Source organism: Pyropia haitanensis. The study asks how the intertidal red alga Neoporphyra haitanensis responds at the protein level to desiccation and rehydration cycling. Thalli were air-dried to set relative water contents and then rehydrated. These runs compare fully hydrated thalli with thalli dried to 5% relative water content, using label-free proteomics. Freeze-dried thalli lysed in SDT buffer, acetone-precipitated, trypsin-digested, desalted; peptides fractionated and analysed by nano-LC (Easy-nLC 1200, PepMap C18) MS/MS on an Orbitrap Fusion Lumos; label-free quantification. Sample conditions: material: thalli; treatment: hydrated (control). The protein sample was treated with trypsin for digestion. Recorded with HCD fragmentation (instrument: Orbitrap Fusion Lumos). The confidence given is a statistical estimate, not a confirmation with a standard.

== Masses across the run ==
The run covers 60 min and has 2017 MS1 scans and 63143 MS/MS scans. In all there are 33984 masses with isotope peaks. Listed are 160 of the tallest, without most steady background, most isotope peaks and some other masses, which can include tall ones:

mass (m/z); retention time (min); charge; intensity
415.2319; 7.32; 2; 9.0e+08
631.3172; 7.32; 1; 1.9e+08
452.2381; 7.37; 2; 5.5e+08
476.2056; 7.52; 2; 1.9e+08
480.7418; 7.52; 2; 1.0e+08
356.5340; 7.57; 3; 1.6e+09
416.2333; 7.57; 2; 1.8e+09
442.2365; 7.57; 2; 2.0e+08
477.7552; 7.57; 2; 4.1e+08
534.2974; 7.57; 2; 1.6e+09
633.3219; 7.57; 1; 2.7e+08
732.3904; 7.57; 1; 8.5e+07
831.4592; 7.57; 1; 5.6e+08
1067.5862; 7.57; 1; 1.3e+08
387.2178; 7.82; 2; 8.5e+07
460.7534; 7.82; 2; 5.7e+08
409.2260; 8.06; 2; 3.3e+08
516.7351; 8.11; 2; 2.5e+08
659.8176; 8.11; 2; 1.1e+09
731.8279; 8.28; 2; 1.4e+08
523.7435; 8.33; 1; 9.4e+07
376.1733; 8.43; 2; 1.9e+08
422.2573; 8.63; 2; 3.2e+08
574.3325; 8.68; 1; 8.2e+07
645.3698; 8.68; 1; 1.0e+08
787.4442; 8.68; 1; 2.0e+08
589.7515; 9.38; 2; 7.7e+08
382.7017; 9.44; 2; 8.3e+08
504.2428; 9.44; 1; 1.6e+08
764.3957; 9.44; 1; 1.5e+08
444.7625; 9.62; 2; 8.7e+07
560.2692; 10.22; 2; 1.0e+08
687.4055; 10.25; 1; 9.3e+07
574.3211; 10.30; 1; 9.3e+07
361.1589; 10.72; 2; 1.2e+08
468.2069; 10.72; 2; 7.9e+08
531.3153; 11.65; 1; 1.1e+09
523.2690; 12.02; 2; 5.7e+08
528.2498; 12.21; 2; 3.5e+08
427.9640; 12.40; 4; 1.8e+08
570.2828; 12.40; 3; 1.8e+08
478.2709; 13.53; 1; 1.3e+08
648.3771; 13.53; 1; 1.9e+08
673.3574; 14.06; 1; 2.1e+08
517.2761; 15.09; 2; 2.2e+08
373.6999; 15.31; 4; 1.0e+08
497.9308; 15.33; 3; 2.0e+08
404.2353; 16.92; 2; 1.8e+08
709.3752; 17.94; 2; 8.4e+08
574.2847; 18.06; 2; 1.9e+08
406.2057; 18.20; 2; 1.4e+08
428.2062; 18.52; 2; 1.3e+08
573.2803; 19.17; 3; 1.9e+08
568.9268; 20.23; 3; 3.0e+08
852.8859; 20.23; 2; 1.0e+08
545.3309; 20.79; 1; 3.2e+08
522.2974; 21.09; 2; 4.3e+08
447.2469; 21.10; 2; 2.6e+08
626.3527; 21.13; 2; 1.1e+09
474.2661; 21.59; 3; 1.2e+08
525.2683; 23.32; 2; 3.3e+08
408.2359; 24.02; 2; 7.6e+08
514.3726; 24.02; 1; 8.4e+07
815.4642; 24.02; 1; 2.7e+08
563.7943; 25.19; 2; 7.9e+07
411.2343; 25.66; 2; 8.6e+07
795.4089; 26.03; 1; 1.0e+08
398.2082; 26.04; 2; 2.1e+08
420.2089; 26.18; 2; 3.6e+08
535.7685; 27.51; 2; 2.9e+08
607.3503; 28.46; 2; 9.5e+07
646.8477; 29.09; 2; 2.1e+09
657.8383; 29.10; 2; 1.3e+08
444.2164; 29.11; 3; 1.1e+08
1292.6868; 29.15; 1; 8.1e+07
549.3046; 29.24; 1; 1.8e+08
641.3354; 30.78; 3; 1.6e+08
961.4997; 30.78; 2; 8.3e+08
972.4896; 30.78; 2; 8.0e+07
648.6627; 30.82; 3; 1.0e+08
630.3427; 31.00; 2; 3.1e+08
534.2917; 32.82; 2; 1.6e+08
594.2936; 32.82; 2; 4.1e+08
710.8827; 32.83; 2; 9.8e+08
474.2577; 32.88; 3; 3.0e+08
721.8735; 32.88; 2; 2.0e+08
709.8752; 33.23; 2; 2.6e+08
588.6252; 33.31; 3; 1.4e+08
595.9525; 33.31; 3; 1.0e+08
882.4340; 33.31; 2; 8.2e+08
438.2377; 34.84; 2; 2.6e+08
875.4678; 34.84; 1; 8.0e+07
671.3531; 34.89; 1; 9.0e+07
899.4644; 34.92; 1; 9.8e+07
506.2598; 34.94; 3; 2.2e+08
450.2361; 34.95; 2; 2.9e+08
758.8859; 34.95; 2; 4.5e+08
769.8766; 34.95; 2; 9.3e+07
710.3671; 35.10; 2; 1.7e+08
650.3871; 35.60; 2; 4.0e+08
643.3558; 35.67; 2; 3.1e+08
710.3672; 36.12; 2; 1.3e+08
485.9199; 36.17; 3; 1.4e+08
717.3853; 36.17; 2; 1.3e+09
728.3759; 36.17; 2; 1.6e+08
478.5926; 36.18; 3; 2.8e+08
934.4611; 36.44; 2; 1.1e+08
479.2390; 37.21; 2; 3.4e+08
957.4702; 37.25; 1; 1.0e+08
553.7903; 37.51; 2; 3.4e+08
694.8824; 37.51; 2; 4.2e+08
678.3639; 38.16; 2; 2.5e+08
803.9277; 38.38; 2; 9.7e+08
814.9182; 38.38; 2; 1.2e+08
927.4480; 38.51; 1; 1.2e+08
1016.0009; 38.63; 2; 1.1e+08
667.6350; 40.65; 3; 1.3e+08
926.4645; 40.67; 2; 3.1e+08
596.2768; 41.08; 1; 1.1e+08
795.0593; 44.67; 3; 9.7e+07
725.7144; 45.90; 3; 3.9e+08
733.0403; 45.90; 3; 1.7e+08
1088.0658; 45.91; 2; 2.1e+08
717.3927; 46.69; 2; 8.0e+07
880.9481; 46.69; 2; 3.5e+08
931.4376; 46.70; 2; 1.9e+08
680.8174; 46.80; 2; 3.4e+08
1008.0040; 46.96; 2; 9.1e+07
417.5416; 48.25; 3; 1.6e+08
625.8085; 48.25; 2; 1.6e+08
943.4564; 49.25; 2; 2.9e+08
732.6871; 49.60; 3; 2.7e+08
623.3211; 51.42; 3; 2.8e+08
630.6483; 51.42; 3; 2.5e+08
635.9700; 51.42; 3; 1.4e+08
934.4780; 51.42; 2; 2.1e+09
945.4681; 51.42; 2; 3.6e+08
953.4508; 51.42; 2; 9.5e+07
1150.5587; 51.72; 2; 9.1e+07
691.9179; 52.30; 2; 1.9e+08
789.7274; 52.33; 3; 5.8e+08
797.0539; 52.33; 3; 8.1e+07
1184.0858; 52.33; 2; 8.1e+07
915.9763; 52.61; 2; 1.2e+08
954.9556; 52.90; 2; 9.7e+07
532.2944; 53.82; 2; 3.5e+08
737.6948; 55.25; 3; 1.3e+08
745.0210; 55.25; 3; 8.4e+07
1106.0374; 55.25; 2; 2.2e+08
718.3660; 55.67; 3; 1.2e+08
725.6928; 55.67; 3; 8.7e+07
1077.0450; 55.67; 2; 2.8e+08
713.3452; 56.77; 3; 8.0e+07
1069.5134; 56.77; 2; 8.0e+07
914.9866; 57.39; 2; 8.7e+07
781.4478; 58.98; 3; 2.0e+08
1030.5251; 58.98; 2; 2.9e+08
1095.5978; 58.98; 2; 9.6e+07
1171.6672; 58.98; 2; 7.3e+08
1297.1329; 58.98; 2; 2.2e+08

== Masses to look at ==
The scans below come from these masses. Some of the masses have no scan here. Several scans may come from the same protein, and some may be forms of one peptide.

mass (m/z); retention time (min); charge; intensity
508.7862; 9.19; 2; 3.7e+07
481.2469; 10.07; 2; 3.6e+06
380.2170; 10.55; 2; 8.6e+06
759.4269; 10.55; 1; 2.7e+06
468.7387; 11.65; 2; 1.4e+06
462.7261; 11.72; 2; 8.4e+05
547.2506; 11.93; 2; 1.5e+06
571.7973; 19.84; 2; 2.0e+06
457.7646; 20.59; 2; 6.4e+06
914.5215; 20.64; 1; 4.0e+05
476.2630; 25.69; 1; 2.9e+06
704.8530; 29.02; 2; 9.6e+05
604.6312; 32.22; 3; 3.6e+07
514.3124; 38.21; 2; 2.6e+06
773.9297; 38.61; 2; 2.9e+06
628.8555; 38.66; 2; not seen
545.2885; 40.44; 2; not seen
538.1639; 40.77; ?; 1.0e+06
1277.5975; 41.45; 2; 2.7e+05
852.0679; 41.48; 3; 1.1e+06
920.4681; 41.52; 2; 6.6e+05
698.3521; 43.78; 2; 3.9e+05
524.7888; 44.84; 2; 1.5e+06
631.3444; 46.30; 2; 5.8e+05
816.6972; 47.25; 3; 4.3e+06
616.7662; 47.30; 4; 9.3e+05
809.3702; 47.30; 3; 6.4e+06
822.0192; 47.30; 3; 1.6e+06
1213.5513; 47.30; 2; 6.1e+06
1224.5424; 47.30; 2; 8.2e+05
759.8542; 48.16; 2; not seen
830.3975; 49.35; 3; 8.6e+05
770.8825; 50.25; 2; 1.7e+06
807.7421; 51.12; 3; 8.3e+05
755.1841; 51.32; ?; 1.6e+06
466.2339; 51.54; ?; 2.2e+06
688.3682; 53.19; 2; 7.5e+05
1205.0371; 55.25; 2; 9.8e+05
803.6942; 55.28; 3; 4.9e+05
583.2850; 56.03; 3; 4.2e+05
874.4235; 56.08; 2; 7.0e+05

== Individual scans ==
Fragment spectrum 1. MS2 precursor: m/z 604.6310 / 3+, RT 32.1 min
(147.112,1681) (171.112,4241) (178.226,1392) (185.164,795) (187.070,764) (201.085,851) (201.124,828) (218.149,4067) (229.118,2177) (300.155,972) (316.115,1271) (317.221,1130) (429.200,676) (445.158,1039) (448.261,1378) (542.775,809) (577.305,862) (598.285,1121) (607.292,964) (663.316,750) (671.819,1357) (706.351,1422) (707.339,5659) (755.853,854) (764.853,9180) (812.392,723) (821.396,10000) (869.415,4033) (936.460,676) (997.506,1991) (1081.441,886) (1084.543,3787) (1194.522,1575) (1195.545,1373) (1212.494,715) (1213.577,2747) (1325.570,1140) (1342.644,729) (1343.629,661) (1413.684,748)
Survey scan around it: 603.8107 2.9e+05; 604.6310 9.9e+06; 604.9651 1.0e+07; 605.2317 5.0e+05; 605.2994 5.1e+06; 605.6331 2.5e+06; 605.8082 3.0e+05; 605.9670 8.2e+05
Best hit: no reliable match

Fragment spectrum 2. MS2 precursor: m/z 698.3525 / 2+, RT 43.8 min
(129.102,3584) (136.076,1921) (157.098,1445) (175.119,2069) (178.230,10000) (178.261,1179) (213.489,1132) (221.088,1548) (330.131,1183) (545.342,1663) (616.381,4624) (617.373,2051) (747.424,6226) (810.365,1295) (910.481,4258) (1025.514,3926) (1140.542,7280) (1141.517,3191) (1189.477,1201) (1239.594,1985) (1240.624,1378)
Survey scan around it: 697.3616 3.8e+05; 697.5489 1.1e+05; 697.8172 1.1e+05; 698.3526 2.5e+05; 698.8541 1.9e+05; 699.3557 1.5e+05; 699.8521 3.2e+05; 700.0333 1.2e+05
Best hit: GVVDDYMAASVIR (prob. 99%)
Source protein: Uncharacterized protein (I4F81_004134, A0ACC3BUJ2, Pyropia yezoensis)
Peak identities: 175.12 [y1 +R], 545.34 [y5], 616.38 [y6 +A], 747.42 [y7 +M], 910.48 [y8 +Y], 1025.51 [y9 +D], 1140.54 [y10 +D], 1239.59 [y11 +V], 157.10 [b2 +GV], 129.10 [a2], 330.13 [int VDD], 136.08 [Y immonium]

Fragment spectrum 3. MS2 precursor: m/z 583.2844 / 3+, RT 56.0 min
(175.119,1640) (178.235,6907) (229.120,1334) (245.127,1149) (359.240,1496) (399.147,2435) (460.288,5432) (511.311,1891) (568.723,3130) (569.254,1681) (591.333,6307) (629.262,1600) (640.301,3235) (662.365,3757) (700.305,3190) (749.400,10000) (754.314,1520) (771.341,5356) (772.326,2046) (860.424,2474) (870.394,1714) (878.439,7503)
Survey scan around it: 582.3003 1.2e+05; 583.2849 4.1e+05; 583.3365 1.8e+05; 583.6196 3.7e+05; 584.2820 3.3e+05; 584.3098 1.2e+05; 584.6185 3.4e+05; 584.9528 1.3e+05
Best hit: MPADDVAAVESAMTALR (prob. 99%)
Source protein: Heat shock protein 70-4 (HSP70-4, V9VDF5, Pyropia haitanensis)
Peak identities: 175.12 [y1 +R], 359.24 [y3 +AL], 460.29 [y4 +T], 591.33 [y5 +M], 662.37 [y6 +A], 749.40 [y7 +S], 878.44 [y8 +E], 629.26 [b6], 700.31 [b7 +A], 771.34 [b8 +A], 870.39 [b9 +V], 860.42 [y8-H2O], 229.12 [int VE], 569.25 [int PADDVA]

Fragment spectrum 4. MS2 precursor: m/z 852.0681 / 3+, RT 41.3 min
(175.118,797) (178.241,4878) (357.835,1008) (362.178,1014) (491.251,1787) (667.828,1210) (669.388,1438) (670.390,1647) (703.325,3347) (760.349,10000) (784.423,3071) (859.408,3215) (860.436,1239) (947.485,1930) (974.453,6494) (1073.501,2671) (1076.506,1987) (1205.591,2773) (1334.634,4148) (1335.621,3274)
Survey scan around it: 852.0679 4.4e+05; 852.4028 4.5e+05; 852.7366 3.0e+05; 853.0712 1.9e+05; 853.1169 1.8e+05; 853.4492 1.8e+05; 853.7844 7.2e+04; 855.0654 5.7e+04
Best hit: KQVEAIDYEEEFVDVGPDSQEK (prob. 99%)
Source protein: Uncharacterized protein (I4F81_010066, A0ACC3CC76, Pyropia yezoensis)
Peak identities: 491.25 [y4], 703.33 [y6 +PD], 760.35 [y7 +G], 859.41 [y8 +V], 974.45 [y9 +D], 1073.50 [y10 +V], 669.39 [b6], 784.42 [b7 +D], 947.49 [b8 +Y], 1076.51 [b9 +E], 1205.59 [b10 +E], 1334.63 [b11 +E]

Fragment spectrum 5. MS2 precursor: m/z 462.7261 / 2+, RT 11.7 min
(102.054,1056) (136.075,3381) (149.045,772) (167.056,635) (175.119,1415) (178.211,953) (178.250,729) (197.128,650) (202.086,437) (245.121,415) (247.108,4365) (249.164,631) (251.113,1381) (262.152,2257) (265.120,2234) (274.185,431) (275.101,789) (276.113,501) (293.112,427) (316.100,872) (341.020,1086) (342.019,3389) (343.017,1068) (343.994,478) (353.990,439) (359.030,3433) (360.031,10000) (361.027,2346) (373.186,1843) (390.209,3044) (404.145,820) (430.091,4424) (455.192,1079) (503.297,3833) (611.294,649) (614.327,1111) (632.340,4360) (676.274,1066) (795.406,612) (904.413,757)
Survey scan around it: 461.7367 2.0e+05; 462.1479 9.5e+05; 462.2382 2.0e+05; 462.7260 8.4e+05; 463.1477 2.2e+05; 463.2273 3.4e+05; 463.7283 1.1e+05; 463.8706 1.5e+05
Best hit: EYELQSR (prob. 99%)
Source protein: Uncharacterized protein (I4F81_008704, A0ACC3C8A5, Pyropia yezoensis)
Peak identities: 175.12 [y1 +R], 262.15 [y2 +S], 390.21 [y3 +Q], 503.30 [y4 +L], 632.34 [y5 +E], 795.41 [y6 +Y], 293.11 [b2 +EY], 245.12 [y2-NH3], 373.19 [y3-NH3], 614.33 [y5-H2O], 275.10 [b2-H2O], 404.15 [b3-H2O], 102.05 [a1], 265.12 [a2], 136.08 [Y immonium]

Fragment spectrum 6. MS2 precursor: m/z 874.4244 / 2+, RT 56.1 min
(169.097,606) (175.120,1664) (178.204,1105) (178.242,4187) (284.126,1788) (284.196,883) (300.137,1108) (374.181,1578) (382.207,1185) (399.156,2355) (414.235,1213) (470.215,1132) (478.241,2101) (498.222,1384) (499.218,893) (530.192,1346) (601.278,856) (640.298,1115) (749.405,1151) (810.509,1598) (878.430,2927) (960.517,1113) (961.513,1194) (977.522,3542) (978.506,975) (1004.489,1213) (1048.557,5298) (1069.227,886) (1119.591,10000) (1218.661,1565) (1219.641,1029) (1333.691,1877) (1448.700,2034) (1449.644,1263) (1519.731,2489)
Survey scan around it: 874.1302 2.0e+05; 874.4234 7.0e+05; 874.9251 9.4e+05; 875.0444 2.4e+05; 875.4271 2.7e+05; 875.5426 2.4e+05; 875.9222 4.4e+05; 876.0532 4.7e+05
The same neutral mass as scan 3, in a different charge state and at about the same time. Recurring here: scan 3's y1, y7 and y8.
Best hit: MPADDVAAVESAMTALR (prob. 99%)
Source protein: Heat shock protein 70-4 (HSP70-4, V9VDF5, Pyropia haitanensis)
Peak identities: 175.12 [y1 +R], 749.41 [y7], 878.43 [y8 +E], 977.52 [y9 +V], 1048.56 [y10 +A], 1119.59 [y11 +A], 1218.66 [y12 +V], 1333.69 [y13 +D], 1448.70 [y14 +D], 1519.73 [y15 +A], 300.14 [b3 +MPA], 530.19 [b5 +DD], 169.10 [int PA], 284.13 [int PAD], 399.16 [int PADD], 498.22 [int PADDV]

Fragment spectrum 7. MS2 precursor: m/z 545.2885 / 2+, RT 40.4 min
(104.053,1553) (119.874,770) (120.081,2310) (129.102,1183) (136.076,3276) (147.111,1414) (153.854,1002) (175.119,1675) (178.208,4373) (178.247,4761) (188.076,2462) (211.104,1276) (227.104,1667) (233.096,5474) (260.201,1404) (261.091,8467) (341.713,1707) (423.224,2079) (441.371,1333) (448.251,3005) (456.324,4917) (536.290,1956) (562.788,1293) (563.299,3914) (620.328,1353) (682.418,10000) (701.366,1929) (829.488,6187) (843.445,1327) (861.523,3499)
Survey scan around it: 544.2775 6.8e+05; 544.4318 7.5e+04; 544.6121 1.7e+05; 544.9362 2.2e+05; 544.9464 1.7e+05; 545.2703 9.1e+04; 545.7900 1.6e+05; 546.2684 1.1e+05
Best hit: MEFPEPVIK (prob. 98%)
Source protein: Uncharacterized protein (I4F81_001976, A0ACC3BN31, Pyropia yezoensis)
Peak identities: 147.11 [y1 +K], 260.20 [y2 +I], 456.32 [y4 +PV], 682.42 [y6 +PE], 341.71 [y6^2+], 829.49 [y7 +F], 261.09 [b2 +ME], 129.10 [y1-H2O], 233.10 [a2], 536.29 [p-H2O^2+], 227.10 [int PE], 423.22 [int PEPV], 104.05 [M immonium], 120.08 [F immonium]

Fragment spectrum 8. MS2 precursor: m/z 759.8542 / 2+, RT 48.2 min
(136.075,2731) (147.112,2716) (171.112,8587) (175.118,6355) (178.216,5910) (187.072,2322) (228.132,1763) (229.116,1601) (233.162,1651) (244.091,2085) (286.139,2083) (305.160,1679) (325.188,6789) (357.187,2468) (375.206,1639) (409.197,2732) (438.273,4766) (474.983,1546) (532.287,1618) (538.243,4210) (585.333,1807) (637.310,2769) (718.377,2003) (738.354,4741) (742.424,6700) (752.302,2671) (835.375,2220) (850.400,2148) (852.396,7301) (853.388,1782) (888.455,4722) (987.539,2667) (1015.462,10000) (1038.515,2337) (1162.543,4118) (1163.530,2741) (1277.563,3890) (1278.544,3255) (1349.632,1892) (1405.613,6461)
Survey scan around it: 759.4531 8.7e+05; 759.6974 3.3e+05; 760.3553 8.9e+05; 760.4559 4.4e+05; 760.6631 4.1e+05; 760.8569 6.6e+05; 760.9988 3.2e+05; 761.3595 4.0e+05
Best hit: IGADFYNTVEMMK (prob. 99%)
Source protein: Uncharacterized protein (I4F81_001976, A0ACC3BN31, Pyropia yezoensis)
Peak identities: 147.11 [y1 +K], 409.20 [y3 +MM], 538.24 [y4 +E], 637.31 [y5 +V], 738.35 [y6 +T], 852.40 [y7 +N], 1015.46 [y8 +Y], 1162.54 [y9 +F], 1277.56 [y10 +D], 1405.61 [y12 +GA], 171.11 [b2 +IG], 835.38 [y7-NH3], 187.07 [int AD], 244.09 [int GAD], 136.08 [Y immonium]

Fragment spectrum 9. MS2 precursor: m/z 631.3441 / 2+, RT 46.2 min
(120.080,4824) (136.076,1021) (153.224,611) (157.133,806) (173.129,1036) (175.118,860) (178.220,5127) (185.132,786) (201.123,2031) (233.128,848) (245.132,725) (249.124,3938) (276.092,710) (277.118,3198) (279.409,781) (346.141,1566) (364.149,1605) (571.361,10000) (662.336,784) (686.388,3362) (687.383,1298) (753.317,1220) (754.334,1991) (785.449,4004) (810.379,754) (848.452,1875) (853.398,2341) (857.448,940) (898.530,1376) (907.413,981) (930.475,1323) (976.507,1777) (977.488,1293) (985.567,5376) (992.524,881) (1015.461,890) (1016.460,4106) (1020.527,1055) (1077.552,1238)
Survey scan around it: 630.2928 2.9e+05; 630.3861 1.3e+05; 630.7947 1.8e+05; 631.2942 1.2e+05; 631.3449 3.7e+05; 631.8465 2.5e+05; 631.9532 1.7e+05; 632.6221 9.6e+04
Best hit: FESLVDPLVSR (prob. 99%)
Source protein: Heat shock protein 70-4 (HSP70-4, V9VDF5, Pyropia haitanensis)
Peak identities: 175.12 [y1 +R], 571.36 [y5], 686.39 [y6 +D], 785.45 [y7 +V], 898.53 [y8 +L], 985.57 [y9 +S], 277.12 [b2 +FE], 364.15 [b3 +S], 346.14 [b3-H2O], 249.12 [a2], 173.13 [int SL-CO], 201.12 [int SL], 120.08 [F immonium]

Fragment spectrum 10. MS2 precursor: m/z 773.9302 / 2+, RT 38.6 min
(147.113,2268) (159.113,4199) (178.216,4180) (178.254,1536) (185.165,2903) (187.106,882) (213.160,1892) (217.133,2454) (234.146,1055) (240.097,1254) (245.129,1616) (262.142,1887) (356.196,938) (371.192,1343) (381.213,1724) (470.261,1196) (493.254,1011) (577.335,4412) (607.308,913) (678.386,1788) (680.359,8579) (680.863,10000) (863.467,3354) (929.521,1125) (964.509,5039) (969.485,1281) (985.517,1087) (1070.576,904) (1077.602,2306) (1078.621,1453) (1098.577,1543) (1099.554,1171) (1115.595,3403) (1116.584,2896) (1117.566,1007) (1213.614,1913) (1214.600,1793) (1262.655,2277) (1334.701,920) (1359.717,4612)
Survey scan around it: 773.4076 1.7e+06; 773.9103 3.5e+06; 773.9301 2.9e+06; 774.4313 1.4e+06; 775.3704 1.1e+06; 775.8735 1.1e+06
Best hit: VLEQLTGQTPVFSK (prob. 99%)
Source protein: Uncharacterized protein (I4F81_008704, A0ACC3C8A5, Pyropia yezoensis)
Peak identities: 147.11 [y1 +K], 234.15 [y2 +S], 381.21 [y3 +F], 577.34 [y5 +PV], 678.39 [y6 +T], 863.47 [y8 +GQ], 964.51 [y9 +T], 1077.60 [y10 +L], 1334.70 [y12 +EQ], 213.16 [b2 +VL], 470.26 [b4 +EQ], 185.17 [a2], 371.19 [int LEQ]

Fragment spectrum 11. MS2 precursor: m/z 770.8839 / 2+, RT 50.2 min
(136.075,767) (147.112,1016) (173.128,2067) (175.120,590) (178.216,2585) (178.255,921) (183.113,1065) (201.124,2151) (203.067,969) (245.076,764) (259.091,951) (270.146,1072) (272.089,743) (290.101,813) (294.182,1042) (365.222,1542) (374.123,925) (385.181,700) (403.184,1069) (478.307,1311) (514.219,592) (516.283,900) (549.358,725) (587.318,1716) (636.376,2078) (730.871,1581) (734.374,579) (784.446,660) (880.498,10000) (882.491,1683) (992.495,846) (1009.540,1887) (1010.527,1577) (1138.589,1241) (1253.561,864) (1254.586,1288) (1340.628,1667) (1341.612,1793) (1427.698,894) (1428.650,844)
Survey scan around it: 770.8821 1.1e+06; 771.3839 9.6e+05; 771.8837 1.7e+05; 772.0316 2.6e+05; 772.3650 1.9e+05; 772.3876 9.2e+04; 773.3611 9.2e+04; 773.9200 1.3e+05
Best hit: LSSDEEPFSALAFK (prob. 99%)
Source protein: Uncharacterized protein (I4F81_001976, A0ACC3BN31, Pyropia yezoensis)
Peak identities: 147.11 [y1 +K], 294.18 [y2 +F], 365.22 [y3 +A], 478.31 [y4 +L], 636.38 [y6 +SA], 880.50 [y8 +PF], 1009.54 [y9 +E], 1138.59 [y10 +E], 1340.63 [y12 +SD], 201.12 [b2 +LS], 403.18 [b4 +SD], 992.50 [y9-NH3], 183.11 [b2-H2O], 270.15 [b3-H2O], 514.22 [b5-H2O], 173.13 [a2], 203.07 [int SD], 245.08 [int DE], 272.09 [int SSD-H2O], 290.10 [int SSD], 374.12 [int DEE], 516.28 [int PFSAL], 587.32 [int PFSALA]

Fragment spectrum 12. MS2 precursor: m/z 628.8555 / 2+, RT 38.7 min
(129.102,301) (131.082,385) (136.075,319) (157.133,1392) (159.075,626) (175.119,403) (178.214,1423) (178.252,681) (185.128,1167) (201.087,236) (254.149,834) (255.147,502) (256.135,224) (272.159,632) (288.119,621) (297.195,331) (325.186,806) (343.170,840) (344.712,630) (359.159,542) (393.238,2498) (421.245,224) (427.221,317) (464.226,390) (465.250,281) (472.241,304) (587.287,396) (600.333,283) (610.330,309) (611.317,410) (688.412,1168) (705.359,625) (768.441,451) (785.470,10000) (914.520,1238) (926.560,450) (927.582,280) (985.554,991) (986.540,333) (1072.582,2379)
Best hit: ALSAEPPAVVFR (prob. 99%)
Source protein: Uncharacterized protein (I4F81_003543, A0ACC3BSS7, Pyropia yezoensis)
Peak identities: 175.12 [y1 +R], 688.41 [y6], 344.71 [y6^2+], 785.47 [y7 +P], 393.24 [y7^2+], 914.52 [y8 +E], 985.55 [y9 +A], 1072.58 [y10 +S], 185.13 [b2 +AL], 272.16 [b3 +S], 472.24 [b5 +AE], 768.44 [y7-NH3], 254.15 [b3-H2O], 325.19 [b4-H2O], 157.13 [a2], 131.08 [int SA-CO], 159.08 [int SA], 201.09 [int AE], 288.12 [int SAE]

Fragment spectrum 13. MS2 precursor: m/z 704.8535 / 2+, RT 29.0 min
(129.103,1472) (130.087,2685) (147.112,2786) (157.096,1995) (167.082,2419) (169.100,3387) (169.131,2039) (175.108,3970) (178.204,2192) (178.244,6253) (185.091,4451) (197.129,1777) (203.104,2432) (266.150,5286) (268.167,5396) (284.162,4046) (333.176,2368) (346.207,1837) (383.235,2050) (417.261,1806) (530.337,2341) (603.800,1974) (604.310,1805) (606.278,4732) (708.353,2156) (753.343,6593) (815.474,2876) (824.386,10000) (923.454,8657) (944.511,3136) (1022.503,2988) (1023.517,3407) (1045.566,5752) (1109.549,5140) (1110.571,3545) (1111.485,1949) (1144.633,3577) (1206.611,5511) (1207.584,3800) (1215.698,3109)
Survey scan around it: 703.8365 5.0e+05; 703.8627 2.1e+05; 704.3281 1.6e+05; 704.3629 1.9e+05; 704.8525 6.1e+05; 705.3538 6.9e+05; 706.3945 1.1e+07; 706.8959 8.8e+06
Best hit: TTPSVVAFSADGEK (prob. 99%)
Source protein: Heat shock protein 70-4 (HSP70-4, V9VDF5, Pyropia haitanensis)
Peak identities: 147.11 [y1 +K], 333.18 [y3 +GE], 606.28 [y6 +SAD], 753.34 [y7 +F], 824.39 [y8 +A], 923.45 [y9 +V], 1022.50 [y10 +V], 1109.55 [y11 +S], 1206.61 [y12 +P], 603.80 [y12^2+], 203.10 [b2 +TT], 129.10 [y1-H2O], 130.09 [y1-NH3], 185.09 [b2-H2O], 175.11 [a2], 266.15 [int PSV-H2O], 284.16 [int PSV]

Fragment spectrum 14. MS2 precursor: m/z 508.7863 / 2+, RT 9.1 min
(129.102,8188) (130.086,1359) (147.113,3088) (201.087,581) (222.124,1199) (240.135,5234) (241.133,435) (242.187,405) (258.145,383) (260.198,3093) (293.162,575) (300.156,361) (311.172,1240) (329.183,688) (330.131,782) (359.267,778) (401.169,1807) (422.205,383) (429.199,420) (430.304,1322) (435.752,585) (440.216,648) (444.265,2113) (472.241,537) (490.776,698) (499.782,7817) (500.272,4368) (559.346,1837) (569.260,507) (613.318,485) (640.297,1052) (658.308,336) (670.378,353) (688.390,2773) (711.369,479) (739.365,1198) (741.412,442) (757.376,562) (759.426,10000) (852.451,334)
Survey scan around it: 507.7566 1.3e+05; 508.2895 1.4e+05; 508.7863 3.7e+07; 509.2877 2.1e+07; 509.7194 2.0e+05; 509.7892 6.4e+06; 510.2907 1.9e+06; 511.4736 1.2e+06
Best hit: EKAEEAVLK (prob. 99%)
Source protein: Uncharacterized protein (I4F81_010066, A0ACC3CC76, Pyropia yezoensis)
Peak identities: 147.11 [y1 +K], 260.20 [y2 +L], 359.27 [y3 +V], 430.30 [y4 +A], 559.35 [y5 +E], 688.39 [y6 +E], 759.43 [y7 +A], 444.27 [y8^2+ +K], 258.15 [b2 +EK], 329.18 [b3 +A], 658.31 [b6 +EEA], 757.38 [b7 +V], 129.10 [y1-H2O], 130.09 [y1-NH3], 242.19 [y2-H2O], 670.38 [y6-H2O], 741.41 [y7-H2O], 435.75 [y8-NH3^2+], 240.14 [b2-H2O], 311.17 [b3-H2O], 440.22 [b4-H2O], 569.26 [b5-H2O], 640.30 [b6-H2O], 739.37 [b7-H2O], 852.45 [b8-H2O], 499.78 [p-H2O^2+], 500.27 [p-NH3^2+], 201.09 [int AE], 300.16 [int EAV], 330.13 [int AEE], 401.17 [int AEEA], 429.20 [int EEAV]

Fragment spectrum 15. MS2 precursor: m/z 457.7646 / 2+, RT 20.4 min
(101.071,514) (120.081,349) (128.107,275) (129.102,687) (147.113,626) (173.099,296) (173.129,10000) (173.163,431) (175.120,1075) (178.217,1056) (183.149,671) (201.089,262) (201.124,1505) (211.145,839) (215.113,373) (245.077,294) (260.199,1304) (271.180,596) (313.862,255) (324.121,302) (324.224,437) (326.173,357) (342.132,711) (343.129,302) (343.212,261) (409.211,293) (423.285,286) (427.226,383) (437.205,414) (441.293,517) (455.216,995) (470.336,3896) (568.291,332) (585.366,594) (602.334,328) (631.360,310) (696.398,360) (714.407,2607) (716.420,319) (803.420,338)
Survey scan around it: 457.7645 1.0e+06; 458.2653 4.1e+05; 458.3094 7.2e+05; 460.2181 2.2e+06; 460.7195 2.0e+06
Best hit: TVEDPIIK (prob. 90%)
Source protein: Uncharacterized protein (I4F81_001091, A0ACC3BKM8, Pyropia yezoensis)
Peak identities: 147.11 [y1 +K], 260.20 [y2 +I], 470.34 [y4 +PI], 585.37 [y5 +D], 714.41 [y6 +E], 201.12 [b2 +TV], 129.10 [y1-H2O], 696.40 [y6-H2O], 173.13 [a2], 183.15 [int PI-CO], 211.15 [int PI], 245.08 [int ED], 324.12 [int EDP-H2O], 326.17 [int DPI], 342.13 [int EDP], 455.22 [int EDPI]

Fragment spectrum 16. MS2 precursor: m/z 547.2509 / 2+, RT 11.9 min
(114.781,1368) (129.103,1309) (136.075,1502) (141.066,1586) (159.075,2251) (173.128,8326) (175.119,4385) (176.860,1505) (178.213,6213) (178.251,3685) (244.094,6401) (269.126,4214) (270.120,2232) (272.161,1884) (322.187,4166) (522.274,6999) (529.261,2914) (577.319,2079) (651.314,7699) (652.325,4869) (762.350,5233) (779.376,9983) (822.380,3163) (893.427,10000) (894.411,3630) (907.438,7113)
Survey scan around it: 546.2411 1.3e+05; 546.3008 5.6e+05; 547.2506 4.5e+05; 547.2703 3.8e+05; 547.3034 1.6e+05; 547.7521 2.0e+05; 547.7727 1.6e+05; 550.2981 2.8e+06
Best hit: ADGAQEAEFR (prob. 99%)
Source protein: Heat shock protein 70-4 (HSP70-4, V9VDF5, Pyropia haitanensis)
Peak identities: 175.12 [y1 +R], 322.19 [y2 +F], 522.27 [y4 +AE], 651.31 [y5 +E], 779.38 [y6 +Q], 907.44 [y8 +GA], 244.09 [b3 +ADG], 762.35 [y6-NH3], 159.08 [a2]

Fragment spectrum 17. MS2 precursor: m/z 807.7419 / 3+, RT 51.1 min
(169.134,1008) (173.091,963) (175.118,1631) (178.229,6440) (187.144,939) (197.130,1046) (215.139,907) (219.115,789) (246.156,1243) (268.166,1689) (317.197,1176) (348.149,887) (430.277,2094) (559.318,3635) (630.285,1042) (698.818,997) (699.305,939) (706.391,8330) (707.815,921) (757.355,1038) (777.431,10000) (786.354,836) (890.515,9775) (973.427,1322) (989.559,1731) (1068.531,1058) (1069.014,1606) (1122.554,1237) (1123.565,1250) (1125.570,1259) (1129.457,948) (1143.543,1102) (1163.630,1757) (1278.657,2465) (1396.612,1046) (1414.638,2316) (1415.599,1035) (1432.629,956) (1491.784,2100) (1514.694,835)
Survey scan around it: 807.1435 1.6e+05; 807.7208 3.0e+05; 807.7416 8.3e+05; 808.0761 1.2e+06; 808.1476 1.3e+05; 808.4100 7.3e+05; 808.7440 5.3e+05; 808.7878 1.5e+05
Best hit: ATLTDGAYHNVDSSVLAFEIAAR (prob. 99%)
Source protein: Uncharacterized protein (I4F81_001976, A0ACC3BN31, Pyropia yezoensis)
Peak identities: 175.12 [y1 +R], 246.16 [y2 +A], 317.20 [y3 +A], 430.28 [y4 +I], 559.32 [y5 +E], 706.39 [y6 +F], 777.43 [y7 +A], 890.52 [y8 +L], 989.56 [y9 +V], 1163.63 [y11 +SS], 1278.66 [y12 +D], 1491.78 [y14 +NV], 1068.53 [y20^2+], 173.09 [b2 +AT], 1143.54 [b11], 1432.63 [b14 +DSS], 268.17 [b3-H2O], 1414.64 [b14-H2O], 1415.60 [b14-NH3], 707.82 [b14-H2O^2+], 1514.69 [b15-NH3], 757.36 [b15-H2O^2+], 187.14 [int TL-CO], 197.13 [int TL-H2O], 215.14 [int TL], 219.12 [int AF]

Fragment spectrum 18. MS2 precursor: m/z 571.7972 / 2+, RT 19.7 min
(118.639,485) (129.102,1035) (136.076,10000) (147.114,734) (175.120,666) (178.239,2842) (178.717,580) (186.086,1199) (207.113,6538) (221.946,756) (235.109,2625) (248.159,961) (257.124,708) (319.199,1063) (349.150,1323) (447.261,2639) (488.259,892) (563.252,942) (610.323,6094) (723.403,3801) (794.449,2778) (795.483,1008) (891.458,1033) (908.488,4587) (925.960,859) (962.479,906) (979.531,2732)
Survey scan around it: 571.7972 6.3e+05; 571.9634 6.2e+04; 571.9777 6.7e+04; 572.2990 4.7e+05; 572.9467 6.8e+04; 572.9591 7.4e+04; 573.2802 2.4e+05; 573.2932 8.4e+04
Best hit: YANALYGAATK (prob. 99%)
Source protein: Uncharacterized protein (I4F81_002278, A0ACC3BNW6, Pyropia yezoensis)
Peak identities: 147.11 [y1 +K], 248.16 [y2 +T], 319.20 [y3 +A], 447.26 [y5 +GA], 610.32 [y6 +Y], 723.40 [y7 +L], 794.45 [y8 +A], 908.49 [y9 +N], 979.53 [y10 +A], 235.11 [b2 +YA], 349.15 [b3 +N], 129.10 [y1-H2O], 891.46 [y9-NH3], 962.48 [y10-NH3], 207.11 [a2], 257.12 [int ANA], 136.08 [Y immonium]

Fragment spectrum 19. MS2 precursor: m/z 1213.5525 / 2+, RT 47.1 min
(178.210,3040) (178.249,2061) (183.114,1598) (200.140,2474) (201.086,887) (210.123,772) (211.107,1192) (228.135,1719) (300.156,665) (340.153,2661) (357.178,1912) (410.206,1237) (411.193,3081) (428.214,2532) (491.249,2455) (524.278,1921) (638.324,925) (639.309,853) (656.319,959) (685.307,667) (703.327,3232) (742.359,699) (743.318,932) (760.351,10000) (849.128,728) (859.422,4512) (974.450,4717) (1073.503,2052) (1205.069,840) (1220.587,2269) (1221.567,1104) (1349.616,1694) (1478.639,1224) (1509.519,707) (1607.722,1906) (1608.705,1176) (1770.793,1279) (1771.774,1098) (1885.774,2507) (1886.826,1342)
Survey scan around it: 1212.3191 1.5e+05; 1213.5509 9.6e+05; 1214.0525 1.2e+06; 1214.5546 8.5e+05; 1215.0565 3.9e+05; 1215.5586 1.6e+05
Against scan 4, this peptide measures about 128.09 Da lighter. The peaks in common include scan 4's y4, y6, y7, y8, y9 and y10. Shifted by that mass: that scan's b7 to 656.32 (b6 here).
Best hit: QVEAIDYEEEFVDVGPDSQEK (prob. 99%)
Source protein: Uncharacterized protein (I4F81_010066, A0ACC3CC76, Pyropia yezoensis)
Peak identities: 491.25 [y4], 703.33 [y6 +PD], 760.35 [y7 +G], 859.42 [y8 +V], 974.45 [y9 +D], 1073.50 [y10 +V], 1220.59 [y11 +F], 1349.62 [y12 +E], 1478.64 [y13 +E], 1607.72 [y14 +E], 1770.79 [y15 +Y], 1885.77 [y16 +D], 228.14 [b2 +QV], 357.18 [b3 +E], 428.21 [b4 +A], 656.32 [b6 +ID], 685.31 [y6-H2O], 743.32 [y7-NH3], 210.12 [b2-H2O], 211.11 [b2-NH3], 340.15 [b3-NH3], 410.21 [b4-H2O], 411.19 [b4-NH3], 524.28 [b5-NH3], 638.32 [b6-H2O], 639.31 [b6-NH3], 200.14 [a2], 201.09 [int EA], 300.16 [int VEA]

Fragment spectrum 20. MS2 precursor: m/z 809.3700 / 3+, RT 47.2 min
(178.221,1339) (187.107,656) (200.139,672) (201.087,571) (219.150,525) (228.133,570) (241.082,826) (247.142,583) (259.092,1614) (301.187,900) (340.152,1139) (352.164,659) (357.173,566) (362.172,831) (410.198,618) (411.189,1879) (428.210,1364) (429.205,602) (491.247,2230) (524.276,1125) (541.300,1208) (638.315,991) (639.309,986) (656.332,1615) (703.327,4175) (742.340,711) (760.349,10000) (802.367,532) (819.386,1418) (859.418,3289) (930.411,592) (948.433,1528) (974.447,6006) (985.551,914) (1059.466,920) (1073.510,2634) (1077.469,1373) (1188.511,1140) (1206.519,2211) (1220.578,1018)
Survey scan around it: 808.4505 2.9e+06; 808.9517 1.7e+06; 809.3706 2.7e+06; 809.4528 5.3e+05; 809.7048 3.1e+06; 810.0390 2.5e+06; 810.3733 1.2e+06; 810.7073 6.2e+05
The same neutral mass as scan 19, at another charge and at about the same time. The peaks in common include that scan's b6, y4, y6, y7, y8, y9, y10 and y11.
Best hit: QVEAIDYEEEFVDVGPDSQEK (prob. 99%)
Source protein: Uncharacterized protein (I4F81_010066, A0ACC3CC76, Pyropia yezoensis)
Peak identities: 491.25 [y4], 703.33 [y6 +PD], 352.16 [y6^2+], 760.35 [y7 +G], 859.42 [y8 +V], 974.45 [y9 +D], 1073.51 [y10 +V], 1220.58 [y11 +F], 228.13 [b2 +QV], 357.17 [b3 +E], 428.21 [b4 +A], 541.30 [b5 +I], 656.33 [b6 +D], 819.39 [b7 +Y], 948.43 [b8 +E], 1077.47 [b9 +E], 1206.52 [b10 +E], 742.34 [y7-H2O], 340.15 [b3-NH3], 410.20 [b4-H2O], 411.19 [b4-NH3], 524.28 [b5-NH3], 638.32 [b6-H2O], 639.31 [b6-NH3], 802.37 [b7-NH3], 930.41 [b8-H2O], 1059.47 [b9-H2O], 1188.51 [b10-H2O], 200.14 [a2], 201.09 [int EA], 219.15 [int FV-CO], 241.08 [int EE-H2O], 247.14 [int FV], 259.09 [int EE], 362.17 [int FVD]

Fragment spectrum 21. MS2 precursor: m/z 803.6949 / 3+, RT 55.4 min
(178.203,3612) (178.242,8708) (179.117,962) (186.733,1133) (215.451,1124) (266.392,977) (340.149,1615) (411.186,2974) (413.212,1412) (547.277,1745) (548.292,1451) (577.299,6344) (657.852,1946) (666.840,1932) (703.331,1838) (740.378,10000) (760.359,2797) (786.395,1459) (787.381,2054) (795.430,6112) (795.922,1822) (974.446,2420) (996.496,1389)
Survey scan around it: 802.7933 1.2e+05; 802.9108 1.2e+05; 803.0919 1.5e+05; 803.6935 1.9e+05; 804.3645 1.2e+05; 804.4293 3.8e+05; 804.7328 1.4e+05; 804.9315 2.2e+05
Against scan 20, the neutral mass is about 17.03 Da lighter. Recurring here: that scan's y6, y7 and y9. Moved by the same mass: that scan's b3 to 340.15, b4 to 411.19.
Best hit: [-17.0265]-QVEAIDYEEEFVDVGPDSQEK (prob. 90%)
Source protein: Uncharacterized protein (I4F81_010066, A0ACC3CC76, Pyropia yezoensis)
Peak identities: 703.33 [y6], 760.36 [y7 +G], 974.45 [y9 +DV], 340.15 [b3 +[-17.0265]-QVE], 411.19 [b4 +A]

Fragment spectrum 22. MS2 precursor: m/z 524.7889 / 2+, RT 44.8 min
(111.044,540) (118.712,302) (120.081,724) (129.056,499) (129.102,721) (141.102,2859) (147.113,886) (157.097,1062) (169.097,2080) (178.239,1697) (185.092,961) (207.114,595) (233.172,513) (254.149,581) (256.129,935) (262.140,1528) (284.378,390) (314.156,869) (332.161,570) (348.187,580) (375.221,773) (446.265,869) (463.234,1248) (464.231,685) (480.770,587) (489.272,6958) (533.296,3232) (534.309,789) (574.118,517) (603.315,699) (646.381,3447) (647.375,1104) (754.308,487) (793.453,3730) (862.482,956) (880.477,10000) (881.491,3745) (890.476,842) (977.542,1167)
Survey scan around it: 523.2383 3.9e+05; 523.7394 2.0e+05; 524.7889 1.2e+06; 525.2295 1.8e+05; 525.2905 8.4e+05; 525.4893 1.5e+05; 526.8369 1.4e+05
Best hit: APSFLSALDK (prob. 99%)
Source protein: Uncharacterized protein (I4F81_006576, A0ACC3C1L5, Pyropia yezoensis)
Peak identities: 147.11 [y1 +K], 262.14 [y2 +D], 375.22 [y3 +L], 446.27 [y4 +A], 533.30 [y5 +S], 646.38 [y6 +L], 793.45 [y7 +F], 880.48 [y8 +S], 977.54 [y9 +P], 489.27 [y9^2+], 169.10 [b2 +AP], 256.13 [b3 +S], 603.32 [b6 +FLS], 129.10 [y1-H2O], 862.48 [y8-H2O], 141.10 [a2], 157.10 [int PS-CO], 185.09 [int PS], 332.16 [int PSF], 120.08 [F immonium]

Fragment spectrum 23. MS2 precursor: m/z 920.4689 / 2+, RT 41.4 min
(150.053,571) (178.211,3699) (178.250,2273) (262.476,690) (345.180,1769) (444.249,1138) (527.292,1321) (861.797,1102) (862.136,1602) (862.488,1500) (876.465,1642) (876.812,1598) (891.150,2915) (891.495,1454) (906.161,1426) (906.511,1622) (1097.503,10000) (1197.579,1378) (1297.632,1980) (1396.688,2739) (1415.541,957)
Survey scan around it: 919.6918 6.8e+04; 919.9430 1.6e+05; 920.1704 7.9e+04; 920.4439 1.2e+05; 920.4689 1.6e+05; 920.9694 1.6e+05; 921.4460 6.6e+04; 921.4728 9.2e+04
Best hit: VSSAVVTVPAYFNDSQR (prob. 90%)
Source protein: Heat shock protein 70-4 (HSP70-4, V9VDF5, Pyropia haitanensis)
Peak identities: 1097.50 [y9], 1297.63 [y11 +TV], 1396.69 [y12 +V], 345.18 [b4], 444.25 [b5 +V]

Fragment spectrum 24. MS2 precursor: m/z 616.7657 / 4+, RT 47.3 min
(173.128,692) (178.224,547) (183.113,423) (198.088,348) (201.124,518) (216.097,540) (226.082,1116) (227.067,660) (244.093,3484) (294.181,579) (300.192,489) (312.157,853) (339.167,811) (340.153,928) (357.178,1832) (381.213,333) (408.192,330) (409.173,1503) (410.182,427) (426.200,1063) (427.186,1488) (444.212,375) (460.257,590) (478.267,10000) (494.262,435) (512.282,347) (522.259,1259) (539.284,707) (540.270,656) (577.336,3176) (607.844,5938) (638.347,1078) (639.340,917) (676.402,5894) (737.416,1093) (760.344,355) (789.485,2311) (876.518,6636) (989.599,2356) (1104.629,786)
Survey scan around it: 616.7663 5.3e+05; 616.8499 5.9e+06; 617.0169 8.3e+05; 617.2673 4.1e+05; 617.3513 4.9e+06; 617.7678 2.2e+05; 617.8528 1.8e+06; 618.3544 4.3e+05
Best hit: no confident match

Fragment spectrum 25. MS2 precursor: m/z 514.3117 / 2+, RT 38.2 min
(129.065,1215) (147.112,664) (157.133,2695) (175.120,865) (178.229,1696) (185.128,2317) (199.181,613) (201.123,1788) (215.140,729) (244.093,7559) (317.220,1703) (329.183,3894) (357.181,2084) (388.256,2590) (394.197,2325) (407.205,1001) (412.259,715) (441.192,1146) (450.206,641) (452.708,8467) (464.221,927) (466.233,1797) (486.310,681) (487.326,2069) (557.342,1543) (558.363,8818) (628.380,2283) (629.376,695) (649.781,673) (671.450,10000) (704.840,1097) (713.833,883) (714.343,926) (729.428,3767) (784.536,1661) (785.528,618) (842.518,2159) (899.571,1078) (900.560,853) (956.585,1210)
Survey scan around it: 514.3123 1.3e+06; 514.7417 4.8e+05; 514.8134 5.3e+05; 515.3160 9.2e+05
Best hit: AGDIIAVAGLK (prob. 99%)
Source protein: Uncharacterized protein (I4F81_001976, A0ACC3BN31, Pyropia yezoensis)
Peak identities: 147.11 [y1 +K], 317.22 [y3 +GL], 388.26 [y4 +A], 487.33 [y5 +V], 558.36 [y6 +A], 671.45 [y7 +I], 784.54 [y8 +I], 899.57 [y9 +D], 956.59 [y10 +G], 129.07 [b2 +AG], 244.09 [b3 +D], 357.18 [b4 +I], 329.18 [a4], 157.13 [int IA-CO], 185.13 [int IA]

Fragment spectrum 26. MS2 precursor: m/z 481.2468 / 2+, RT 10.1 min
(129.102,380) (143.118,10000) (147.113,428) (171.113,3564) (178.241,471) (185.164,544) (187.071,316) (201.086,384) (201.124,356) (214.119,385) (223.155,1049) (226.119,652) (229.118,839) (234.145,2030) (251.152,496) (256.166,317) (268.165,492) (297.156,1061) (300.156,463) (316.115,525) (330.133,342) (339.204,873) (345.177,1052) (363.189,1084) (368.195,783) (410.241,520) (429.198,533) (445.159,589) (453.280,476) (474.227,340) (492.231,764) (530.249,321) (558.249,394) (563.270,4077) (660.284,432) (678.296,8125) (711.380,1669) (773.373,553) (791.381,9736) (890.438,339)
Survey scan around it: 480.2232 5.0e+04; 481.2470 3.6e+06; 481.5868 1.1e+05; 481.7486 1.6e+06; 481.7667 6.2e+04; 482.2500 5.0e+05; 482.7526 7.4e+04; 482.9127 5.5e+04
Best hit: AVIDAEESK (prob. 99%)
Source protein: Uncharacterized protein (I4F81_010066, A0ACC3CC76, Pyropia yezoensis)
Peak identities: 147.11 [y1 +K], 234.15 [y2 +S], 363.19 [y3 +E], 492.23 [y4 +E], 563.27 [y5 +A], 678.30 [y6 +D], 791.38 [y7 +I], 890.44 [y8 +V], 171.11 [b2 +AV], 129.10 [y1-H2O], 345.18 [y3-H2O], 474.23 [y4-H2O], 660.28 [y6-H2O], 773.37 [y7-H2O], 143.12 [a2], 187.07 [int DA], 201.09 [int AE], 201.12 [int ID-CO], 229.12 [int ID], 300.16 [int IDA], 316.12 [int DAE], 330.13 [int AEE], 429.20 [int IDAE], 445.16 [int DAEE]

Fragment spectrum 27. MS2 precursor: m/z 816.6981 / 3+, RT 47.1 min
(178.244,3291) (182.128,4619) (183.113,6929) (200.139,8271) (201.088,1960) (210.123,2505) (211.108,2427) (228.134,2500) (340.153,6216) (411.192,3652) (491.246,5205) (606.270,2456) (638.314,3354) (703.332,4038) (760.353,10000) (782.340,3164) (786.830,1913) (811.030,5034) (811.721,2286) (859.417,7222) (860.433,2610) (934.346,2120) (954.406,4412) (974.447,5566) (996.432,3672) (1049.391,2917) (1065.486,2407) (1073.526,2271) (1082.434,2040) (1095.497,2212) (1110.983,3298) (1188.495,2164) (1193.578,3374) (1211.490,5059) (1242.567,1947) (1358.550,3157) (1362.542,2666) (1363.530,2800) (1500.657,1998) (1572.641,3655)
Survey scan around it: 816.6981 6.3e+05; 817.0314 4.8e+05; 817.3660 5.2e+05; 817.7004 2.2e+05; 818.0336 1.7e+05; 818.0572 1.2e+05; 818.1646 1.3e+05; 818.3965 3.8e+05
Relative to scan 19, the neutral mass is about 21.98 Da heavier. The peaks in common include scan 19's b2, y4, y6, y7 and y8. Moved by the same mass: scan 19's y9 to 996.43, y10 to 1095.50, y11 to 1242.57.
Best hit: QVEAIDYEEEFVDVGPDSQEK and a sodium ion in place of a proton (+21.982 Da), position not fixed by the fragments (prob. 90%)
Source protein: Uncharacterized protein (I4F81_010066, A0ACC3CC76, Pyropia yezoensis)
Peak identities: 491.25 [y4], 606.27 [y5 +D], 703.33 [y6 +P], 760.35 [y7 +G], 859.42 [y8 +V], 996.43 [y9 +D[+21.9819]], 1095.50 [y10 +V], 1242.57 [y11 +F], 1500.66 [y13 +EE], 954.41 [y16^2+ +DYE], 1110.98 [y19^2+ +EAI], 228.13 [b2 +QV], 210.12 [b2-H2O], 211.11 [b2-NH3], 340.15 [b3-NH3], 411.19 [b4-NH3], 638.31 [b6-H2O], 1188.50 [b10-H2O], 1572.64 [b13-NH3], 200.14 [a2], 811.03 [p-NH3^3+], 201.09 [int EA]

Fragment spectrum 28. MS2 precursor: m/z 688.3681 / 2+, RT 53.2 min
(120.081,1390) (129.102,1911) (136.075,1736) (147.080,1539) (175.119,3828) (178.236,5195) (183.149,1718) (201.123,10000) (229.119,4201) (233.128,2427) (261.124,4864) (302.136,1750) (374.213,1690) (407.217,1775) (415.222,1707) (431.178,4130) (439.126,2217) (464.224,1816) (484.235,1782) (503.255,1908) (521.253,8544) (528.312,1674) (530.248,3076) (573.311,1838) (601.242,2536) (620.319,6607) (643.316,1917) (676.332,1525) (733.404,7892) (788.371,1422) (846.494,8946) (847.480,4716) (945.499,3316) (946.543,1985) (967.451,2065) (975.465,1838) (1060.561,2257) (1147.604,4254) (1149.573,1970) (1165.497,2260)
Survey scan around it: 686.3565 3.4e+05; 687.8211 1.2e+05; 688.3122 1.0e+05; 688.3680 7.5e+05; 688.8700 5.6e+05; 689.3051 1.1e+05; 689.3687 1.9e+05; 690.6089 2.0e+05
Best hit: DISDVLLVGGMTR (prob. 99%)
Source protein: Heat shock protein 70-4 (HSP70-4, V9VDF5, Pyropia haitanensis)
Peak identities: 175.12 [y1 +R], 464.22 [y4 +GMT], 521.25 [y5 +G], 620.32 [y6 +V], 733.40 [y7 +L], 846.49 [y8 +L], 1060.56 [y10 +DV], 1147.60 [y11 +S], 229.12 [b2 +DI], 431.18 [b4 +SD], 530.25 [b5 +V], 201.12 [a2], 302.14 [int SDV], 415.22 [int ISDV]

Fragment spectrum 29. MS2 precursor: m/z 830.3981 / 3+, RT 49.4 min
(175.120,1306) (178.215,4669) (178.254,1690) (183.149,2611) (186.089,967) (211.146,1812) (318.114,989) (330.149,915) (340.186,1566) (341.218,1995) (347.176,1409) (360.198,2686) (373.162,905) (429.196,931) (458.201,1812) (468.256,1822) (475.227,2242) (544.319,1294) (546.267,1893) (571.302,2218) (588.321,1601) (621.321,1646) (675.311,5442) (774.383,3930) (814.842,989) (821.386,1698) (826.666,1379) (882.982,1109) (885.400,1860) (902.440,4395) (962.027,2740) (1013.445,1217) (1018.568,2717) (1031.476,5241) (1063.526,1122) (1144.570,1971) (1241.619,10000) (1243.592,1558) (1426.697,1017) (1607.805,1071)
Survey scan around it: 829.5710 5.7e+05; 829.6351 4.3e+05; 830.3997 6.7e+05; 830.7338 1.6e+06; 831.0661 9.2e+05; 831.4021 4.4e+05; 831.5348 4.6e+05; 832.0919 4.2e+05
Best hit: QAFQIMADASGQPLEQVEADANR (prob. 99%)
Source protein: Uncharacterized protein (I4F81_006576, A0ACC3C1L5, Pyropia yezoensis)
Peak identities: 175.12 [y1 +R], 360.20 [y3 +AN], 546.27 [y5 +AD], 675.31 [y6 +E], 774.38 [y7 +V], 902.44 [y8 +Q], 1031.48 [y9 +E], 1144.57 [y10 +L], 1241.62 [y11 +P], 621.32 [y11^2+], 1426.70 [y13 +GQ], 347.18 [b3 +QAF], 475.23 [b4 +Q], 588.32 [b5 +I], 885.40 [y8-NH3], 330.15 [b3-NH3], 458.20 [b4-NH3], 571.30 [b5-NH3], 183.15 [int PL-CO], 186.09 [int GQ], 211.15 [int PL], 318.11 [int MAD]

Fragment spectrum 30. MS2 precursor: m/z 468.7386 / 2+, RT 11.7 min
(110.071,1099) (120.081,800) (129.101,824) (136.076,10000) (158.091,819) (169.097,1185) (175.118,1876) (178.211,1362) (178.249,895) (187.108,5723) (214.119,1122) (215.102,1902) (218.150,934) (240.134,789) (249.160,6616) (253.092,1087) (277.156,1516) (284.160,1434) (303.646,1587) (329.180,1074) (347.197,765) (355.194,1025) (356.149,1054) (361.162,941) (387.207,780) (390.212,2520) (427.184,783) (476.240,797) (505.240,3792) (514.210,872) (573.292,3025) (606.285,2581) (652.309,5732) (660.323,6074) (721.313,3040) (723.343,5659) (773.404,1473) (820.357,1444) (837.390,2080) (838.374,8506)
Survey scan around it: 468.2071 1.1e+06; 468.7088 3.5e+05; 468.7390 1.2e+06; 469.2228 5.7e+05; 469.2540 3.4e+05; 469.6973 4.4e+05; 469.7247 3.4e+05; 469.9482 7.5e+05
Best hit: YLSPEEAK (prob. 99%)
Source protein: Uncharacterized protein (I4F81_006576, A0ACC3C1L5, Pyropia yezoensis)
Peak identities: 218.15 [y2 +AK], 347.20 [y3 +E], 476.24 [y4 +E], 573.29 [y5 +P], 660.32 [y6 +S], 773.40 [y7 +L], 387.21 [y7^2+], 277.16 [b2 +YL], 129.10 [y1-H2O], 329.18 [y3-H2O], 249.16 [a2], 356.15 [int PEE], 427.18 [int PEEA], 136.08 [Y immonium]
Probable co-eluting peptide: VNAFDNTR, charge 2, m/z 468.73; its peaks: 175.12 [y1], 214.12 [b2], 390.21 [y3], 505.24 [y4], 652.31 [y5], 723.34 [y6], 837.39 [y7]

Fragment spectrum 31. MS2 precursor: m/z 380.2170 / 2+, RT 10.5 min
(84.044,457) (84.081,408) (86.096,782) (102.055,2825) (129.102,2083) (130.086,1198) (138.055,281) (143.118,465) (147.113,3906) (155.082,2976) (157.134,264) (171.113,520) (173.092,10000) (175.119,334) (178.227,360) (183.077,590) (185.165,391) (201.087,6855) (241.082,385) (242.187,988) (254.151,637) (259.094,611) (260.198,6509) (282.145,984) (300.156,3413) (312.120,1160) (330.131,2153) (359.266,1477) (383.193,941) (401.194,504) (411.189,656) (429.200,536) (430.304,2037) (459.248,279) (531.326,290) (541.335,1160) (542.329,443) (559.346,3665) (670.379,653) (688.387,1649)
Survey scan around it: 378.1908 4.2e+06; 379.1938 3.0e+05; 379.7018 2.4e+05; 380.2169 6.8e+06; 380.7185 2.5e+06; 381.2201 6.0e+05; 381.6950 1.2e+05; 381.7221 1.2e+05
Relative to scan 14, this peptide measures about 257.14 Da lighter. Shared peaks include scan 14's y1, y2, y3, y4, y5 and y6.
Best hit: AEEAVLK (prob. 99%)
Source protein: Uncharacterized protein (I4F81_010066, A0ACC3CC76, Pyropia yezoensis)
Peak identities: 147.11 [y1 +K], 260.20 [y2 +L], 359.27 [y3 +V], 430.30 [y4 +A], 559.35 [y5 +E], 688.39 [y6 +E], 201.09 [b2 +AE], 330.13 [b3 +E], 129.10 [y1-H2O], 130.09 [y1-NH3], 242.19 [y2-H2O], 541.34 [y5-H2O], 670.38 [y6-H2O], 183.08 [b2-H2O], 312.12 [b3-H2O], 173.09 [a2], 143.12 [int AV-CO], 171.11 [int AV], 241.08 [int EE-H2O], 259.09 [int EE], 282.15 [int EAV-H2O], 300.16 [int EAV], 429.20 [int EEAV], 84.04 [E-H2O immonium], 84.08 [K-NH3 immonium], 86.10 [L/I immonium], 102.06 [E immonium]

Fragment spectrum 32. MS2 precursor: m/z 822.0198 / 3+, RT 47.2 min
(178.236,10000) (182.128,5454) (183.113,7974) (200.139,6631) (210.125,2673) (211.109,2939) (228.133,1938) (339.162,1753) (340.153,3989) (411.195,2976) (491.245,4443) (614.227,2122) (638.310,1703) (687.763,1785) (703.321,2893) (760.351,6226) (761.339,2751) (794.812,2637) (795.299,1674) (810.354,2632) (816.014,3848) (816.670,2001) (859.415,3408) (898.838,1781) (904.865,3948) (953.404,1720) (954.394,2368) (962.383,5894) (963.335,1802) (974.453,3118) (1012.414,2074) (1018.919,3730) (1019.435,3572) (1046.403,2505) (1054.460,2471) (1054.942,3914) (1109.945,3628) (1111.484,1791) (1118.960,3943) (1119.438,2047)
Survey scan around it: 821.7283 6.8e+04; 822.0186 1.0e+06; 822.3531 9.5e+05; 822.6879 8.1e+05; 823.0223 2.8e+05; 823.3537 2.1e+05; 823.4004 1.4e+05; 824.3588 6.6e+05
Against scan 19, this peptide measures about 37.95 Da heavier. Shared peaks include scan 19's b2, y4, y6, y7 and y8. Shifted by that mass: that scan's y9 to 1012.41.
Best hit: QVEAIDYEEEFVDVGPDSQEK with a potassium ion in place of a proton (+37.956 Da) (unlocalised) (prob. 90%)
Source protein: Uncharacterized protein (I4F81_010066, A0ACC3CC76, Pyropia yezoensis)
Peak identities: 491.25 [y4], 703.32 [y6 +PD], 760.35 [y7 +G], 859.42 [y8 +V], 1012.41 [y9 +D[+37.9559]], 1111.48 [y10 +V], 904.87 [y15^2+], 962.38 [y16^2+ +D], 1018.92 [y17^2+ +I], 1054.46 [y18^2+ +A], 1118.96 [y19^2+ +E], 228.13 [b2 +QV], 1109.95 [y19-H2O^2+], 210.13 [b2-H2O], 211.11 [b2-NH3], 339.16 [b3-H2O], 340.15 [b3-NH3], 411.20 [b4-NH3], 638.31 [b6-H2O], 200.14 [a2], 816.01 [p-H2O^3+]

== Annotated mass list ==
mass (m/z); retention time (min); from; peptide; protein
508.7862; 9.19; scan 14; EKAEEAVLK; Uncharacterized protein (A0ACC3CC76)
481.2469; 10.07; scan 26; AVIDAEESK; Uncharacterized protein (A0ACC3CC76)
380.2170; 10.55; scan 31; AEEAVLK; Uncharacterized protein (A0ACC3CC76)
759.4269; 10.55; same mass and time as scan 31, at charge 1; AEEAVLK; Uncharacterized protein (A0ACC3CC76)
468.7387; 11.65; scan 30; YLSPEEAK; Uncharacterized protein (A0ACC3C1L5)
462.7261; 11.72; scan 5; EYELQSR; Uncharacterized protein (A0ACC3C8A5)
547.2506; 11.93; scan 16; ADGAQEAEFR; HSP70-4
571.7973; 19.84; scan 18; YANALYGAATK; Uncharacterized protein (A0ACC3BNW6)
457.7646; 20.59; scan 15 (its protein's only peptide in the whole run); TVEDPIIK; Uncharacterized protein (A0ACC3BKM8) (rests on one peptide)
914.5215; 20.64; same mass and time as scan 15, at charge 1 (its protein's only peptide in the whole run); TVEDPIIK; Uncharacterized protein (A0ACC3BKM8) (rests on one peptide)
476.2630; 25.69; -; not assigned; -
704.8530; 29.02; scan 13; TTPSVVAFSADGEK; HSP70-4
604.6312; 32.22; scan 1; not assigned; -
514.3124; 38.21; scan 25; AGDIIAVAGLK; Uncharacterized protein (A0ACC3BN31)
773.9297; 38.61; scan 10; VLEQLTGQTPVFSK; Uncharacterized protein (A0ACC3C8A5)
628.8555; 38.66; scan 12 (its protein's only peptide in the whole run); ALSAEPPAVVFR; Uncharacterized protein (A0ACC3BSS7) (rests on one peptide)
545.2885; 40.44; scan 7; MEFPEPVIK; Uncharacterized protein (A0ACC3BN31)
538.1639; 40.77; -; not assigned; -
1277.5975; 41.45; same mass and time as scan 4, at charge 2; KQVEAIDYEEEFVDVGPDSQEK; Uncharacterized protein (A0ACC3CC76)
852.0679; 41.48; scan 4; KQVEAIDYEEEFVDVGPDSQEK; Uncharacterized protein (A0ACC3CC76)
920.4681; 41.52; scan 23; VSSAVVTVPAYFNDSQR; HSP70-4
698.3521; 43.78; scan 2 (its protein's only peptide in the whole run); GVVDDYMAASVIR; Uncharacterized protein (A0ACC3BUJ2) (rests on one peptide)
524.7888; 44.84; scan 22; APSFLSALDK; Uncharacterized protein (A0ACC3C1L5)
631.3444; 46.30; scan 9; FESLVDPLVSR; HSP70-4
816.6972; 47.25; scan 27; QVEAIDYEEEFVDVGPDSQEK plus a sodium ion in place of a proton (+21.982 Da), site not determined; Uncharacterized protein (A0ACC3CC76)
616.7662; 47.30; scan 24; not assigned; -
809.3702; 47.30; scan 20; QVEAIDYEEEFVDVGPDSQEK; Uncharacterized protein (A0ACC3CC76)
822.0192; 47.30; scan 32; QVEAIDYEEEFVDVGPDSQEK + a potassium ion in place of a proton (+37.956 Da) (site open); Uncharacterized protein (A0ACC3CC76)
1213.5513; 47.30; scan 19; QVEAIDYEEEFVDVGPDSQEK; Uncharacterized protein (A0ACC3CC76)
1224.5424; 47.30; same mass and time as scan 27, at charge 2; QVEAIDYEEEFVDVGPDSQEK with a sodium ion in place of a proton (+21.982 Da) (unlocalised); Uncharacterized protein (A0ACC3CC76)
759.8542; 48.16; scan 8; IGADFYNTVEMMK; Uncharacterized protein (A0ACC3BN31)
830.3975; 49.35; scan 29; QAFQIMADASGQPLEQVEADANR; Uncharacterized protein (A0ACC3C1L5)
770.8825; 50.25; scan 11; LSSDEEPFSALAFK; Uncharacterized protein (A0ACC3BN31)
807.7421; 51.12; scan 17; ATLTDGAYHNVDSSVLAFEIAAR; Uncharacterized protein (A0ACC3BN31)
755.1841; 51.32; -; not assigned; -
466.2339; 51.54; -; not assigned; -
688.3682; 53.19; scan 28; DISDVLLVGGMTR; HSP70-4
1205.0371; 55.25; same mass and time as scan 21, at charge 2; [-17.0265]-QVEAIDYEEEFVDVGPDSQEK; Uncharacterized protein (A0ACC3CC76)
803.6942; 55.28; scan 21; [-17.0265]-QVEAIDYEEEFVDVGPDSQEK; Uncharacterized protein (A0ACC3CC76)
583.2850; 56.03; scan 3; MPADDVAAVESAMTALR; HSP70-4
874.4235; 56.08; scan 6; MPADDVAAVESAMTALR; HSP70-4

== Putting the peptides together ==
- Scans 3, 6, 9, 13, 16, 23 and 28: 6 peptides of Heat shock protein 70-4 (HSP70-4, V9VDF5, Pyropia haitanensis). These scans cover residues 17-30, 117-133, 282-292, 310-322, 534-550 and 622-631 of its 654 residues.
- Scans 4, 14, 19, 20, 21, 26, 27, 31 and 32: 5 peptides of Uncharacterized protein (I4F81_010066, A0ACC3CC76, Pyropia yezoensis). These scans cover residues 77-98, 118-126 and 134-142 of its 179 residues.
- Scans 5 and 10: 2 peptides of Uncharacterized protein (I4F81_008704, A0ACC3C8A5, Pyropia yezoensis). These scans cover residues 39-52 and 91-97 of its 176 residues.
- Scans 7, 8, 11, 17 and 25: 5 peptides of Uncharacterized protein (I4F81_001976, A0ACC3BN31, Pyropia yezoensis). These scans cover residues 212-224, 375-388, 444-454, 474-482 and 647-669 of its 780 residues.
- Scans 22, 29 and 30: 3 peptides of Uncharacterized protein (I4F81_006576, A0ACC3C1L5, Pyropia yezoensis). These scans cover residues 211-233, 236-243 and 262-271 of its 271 residues.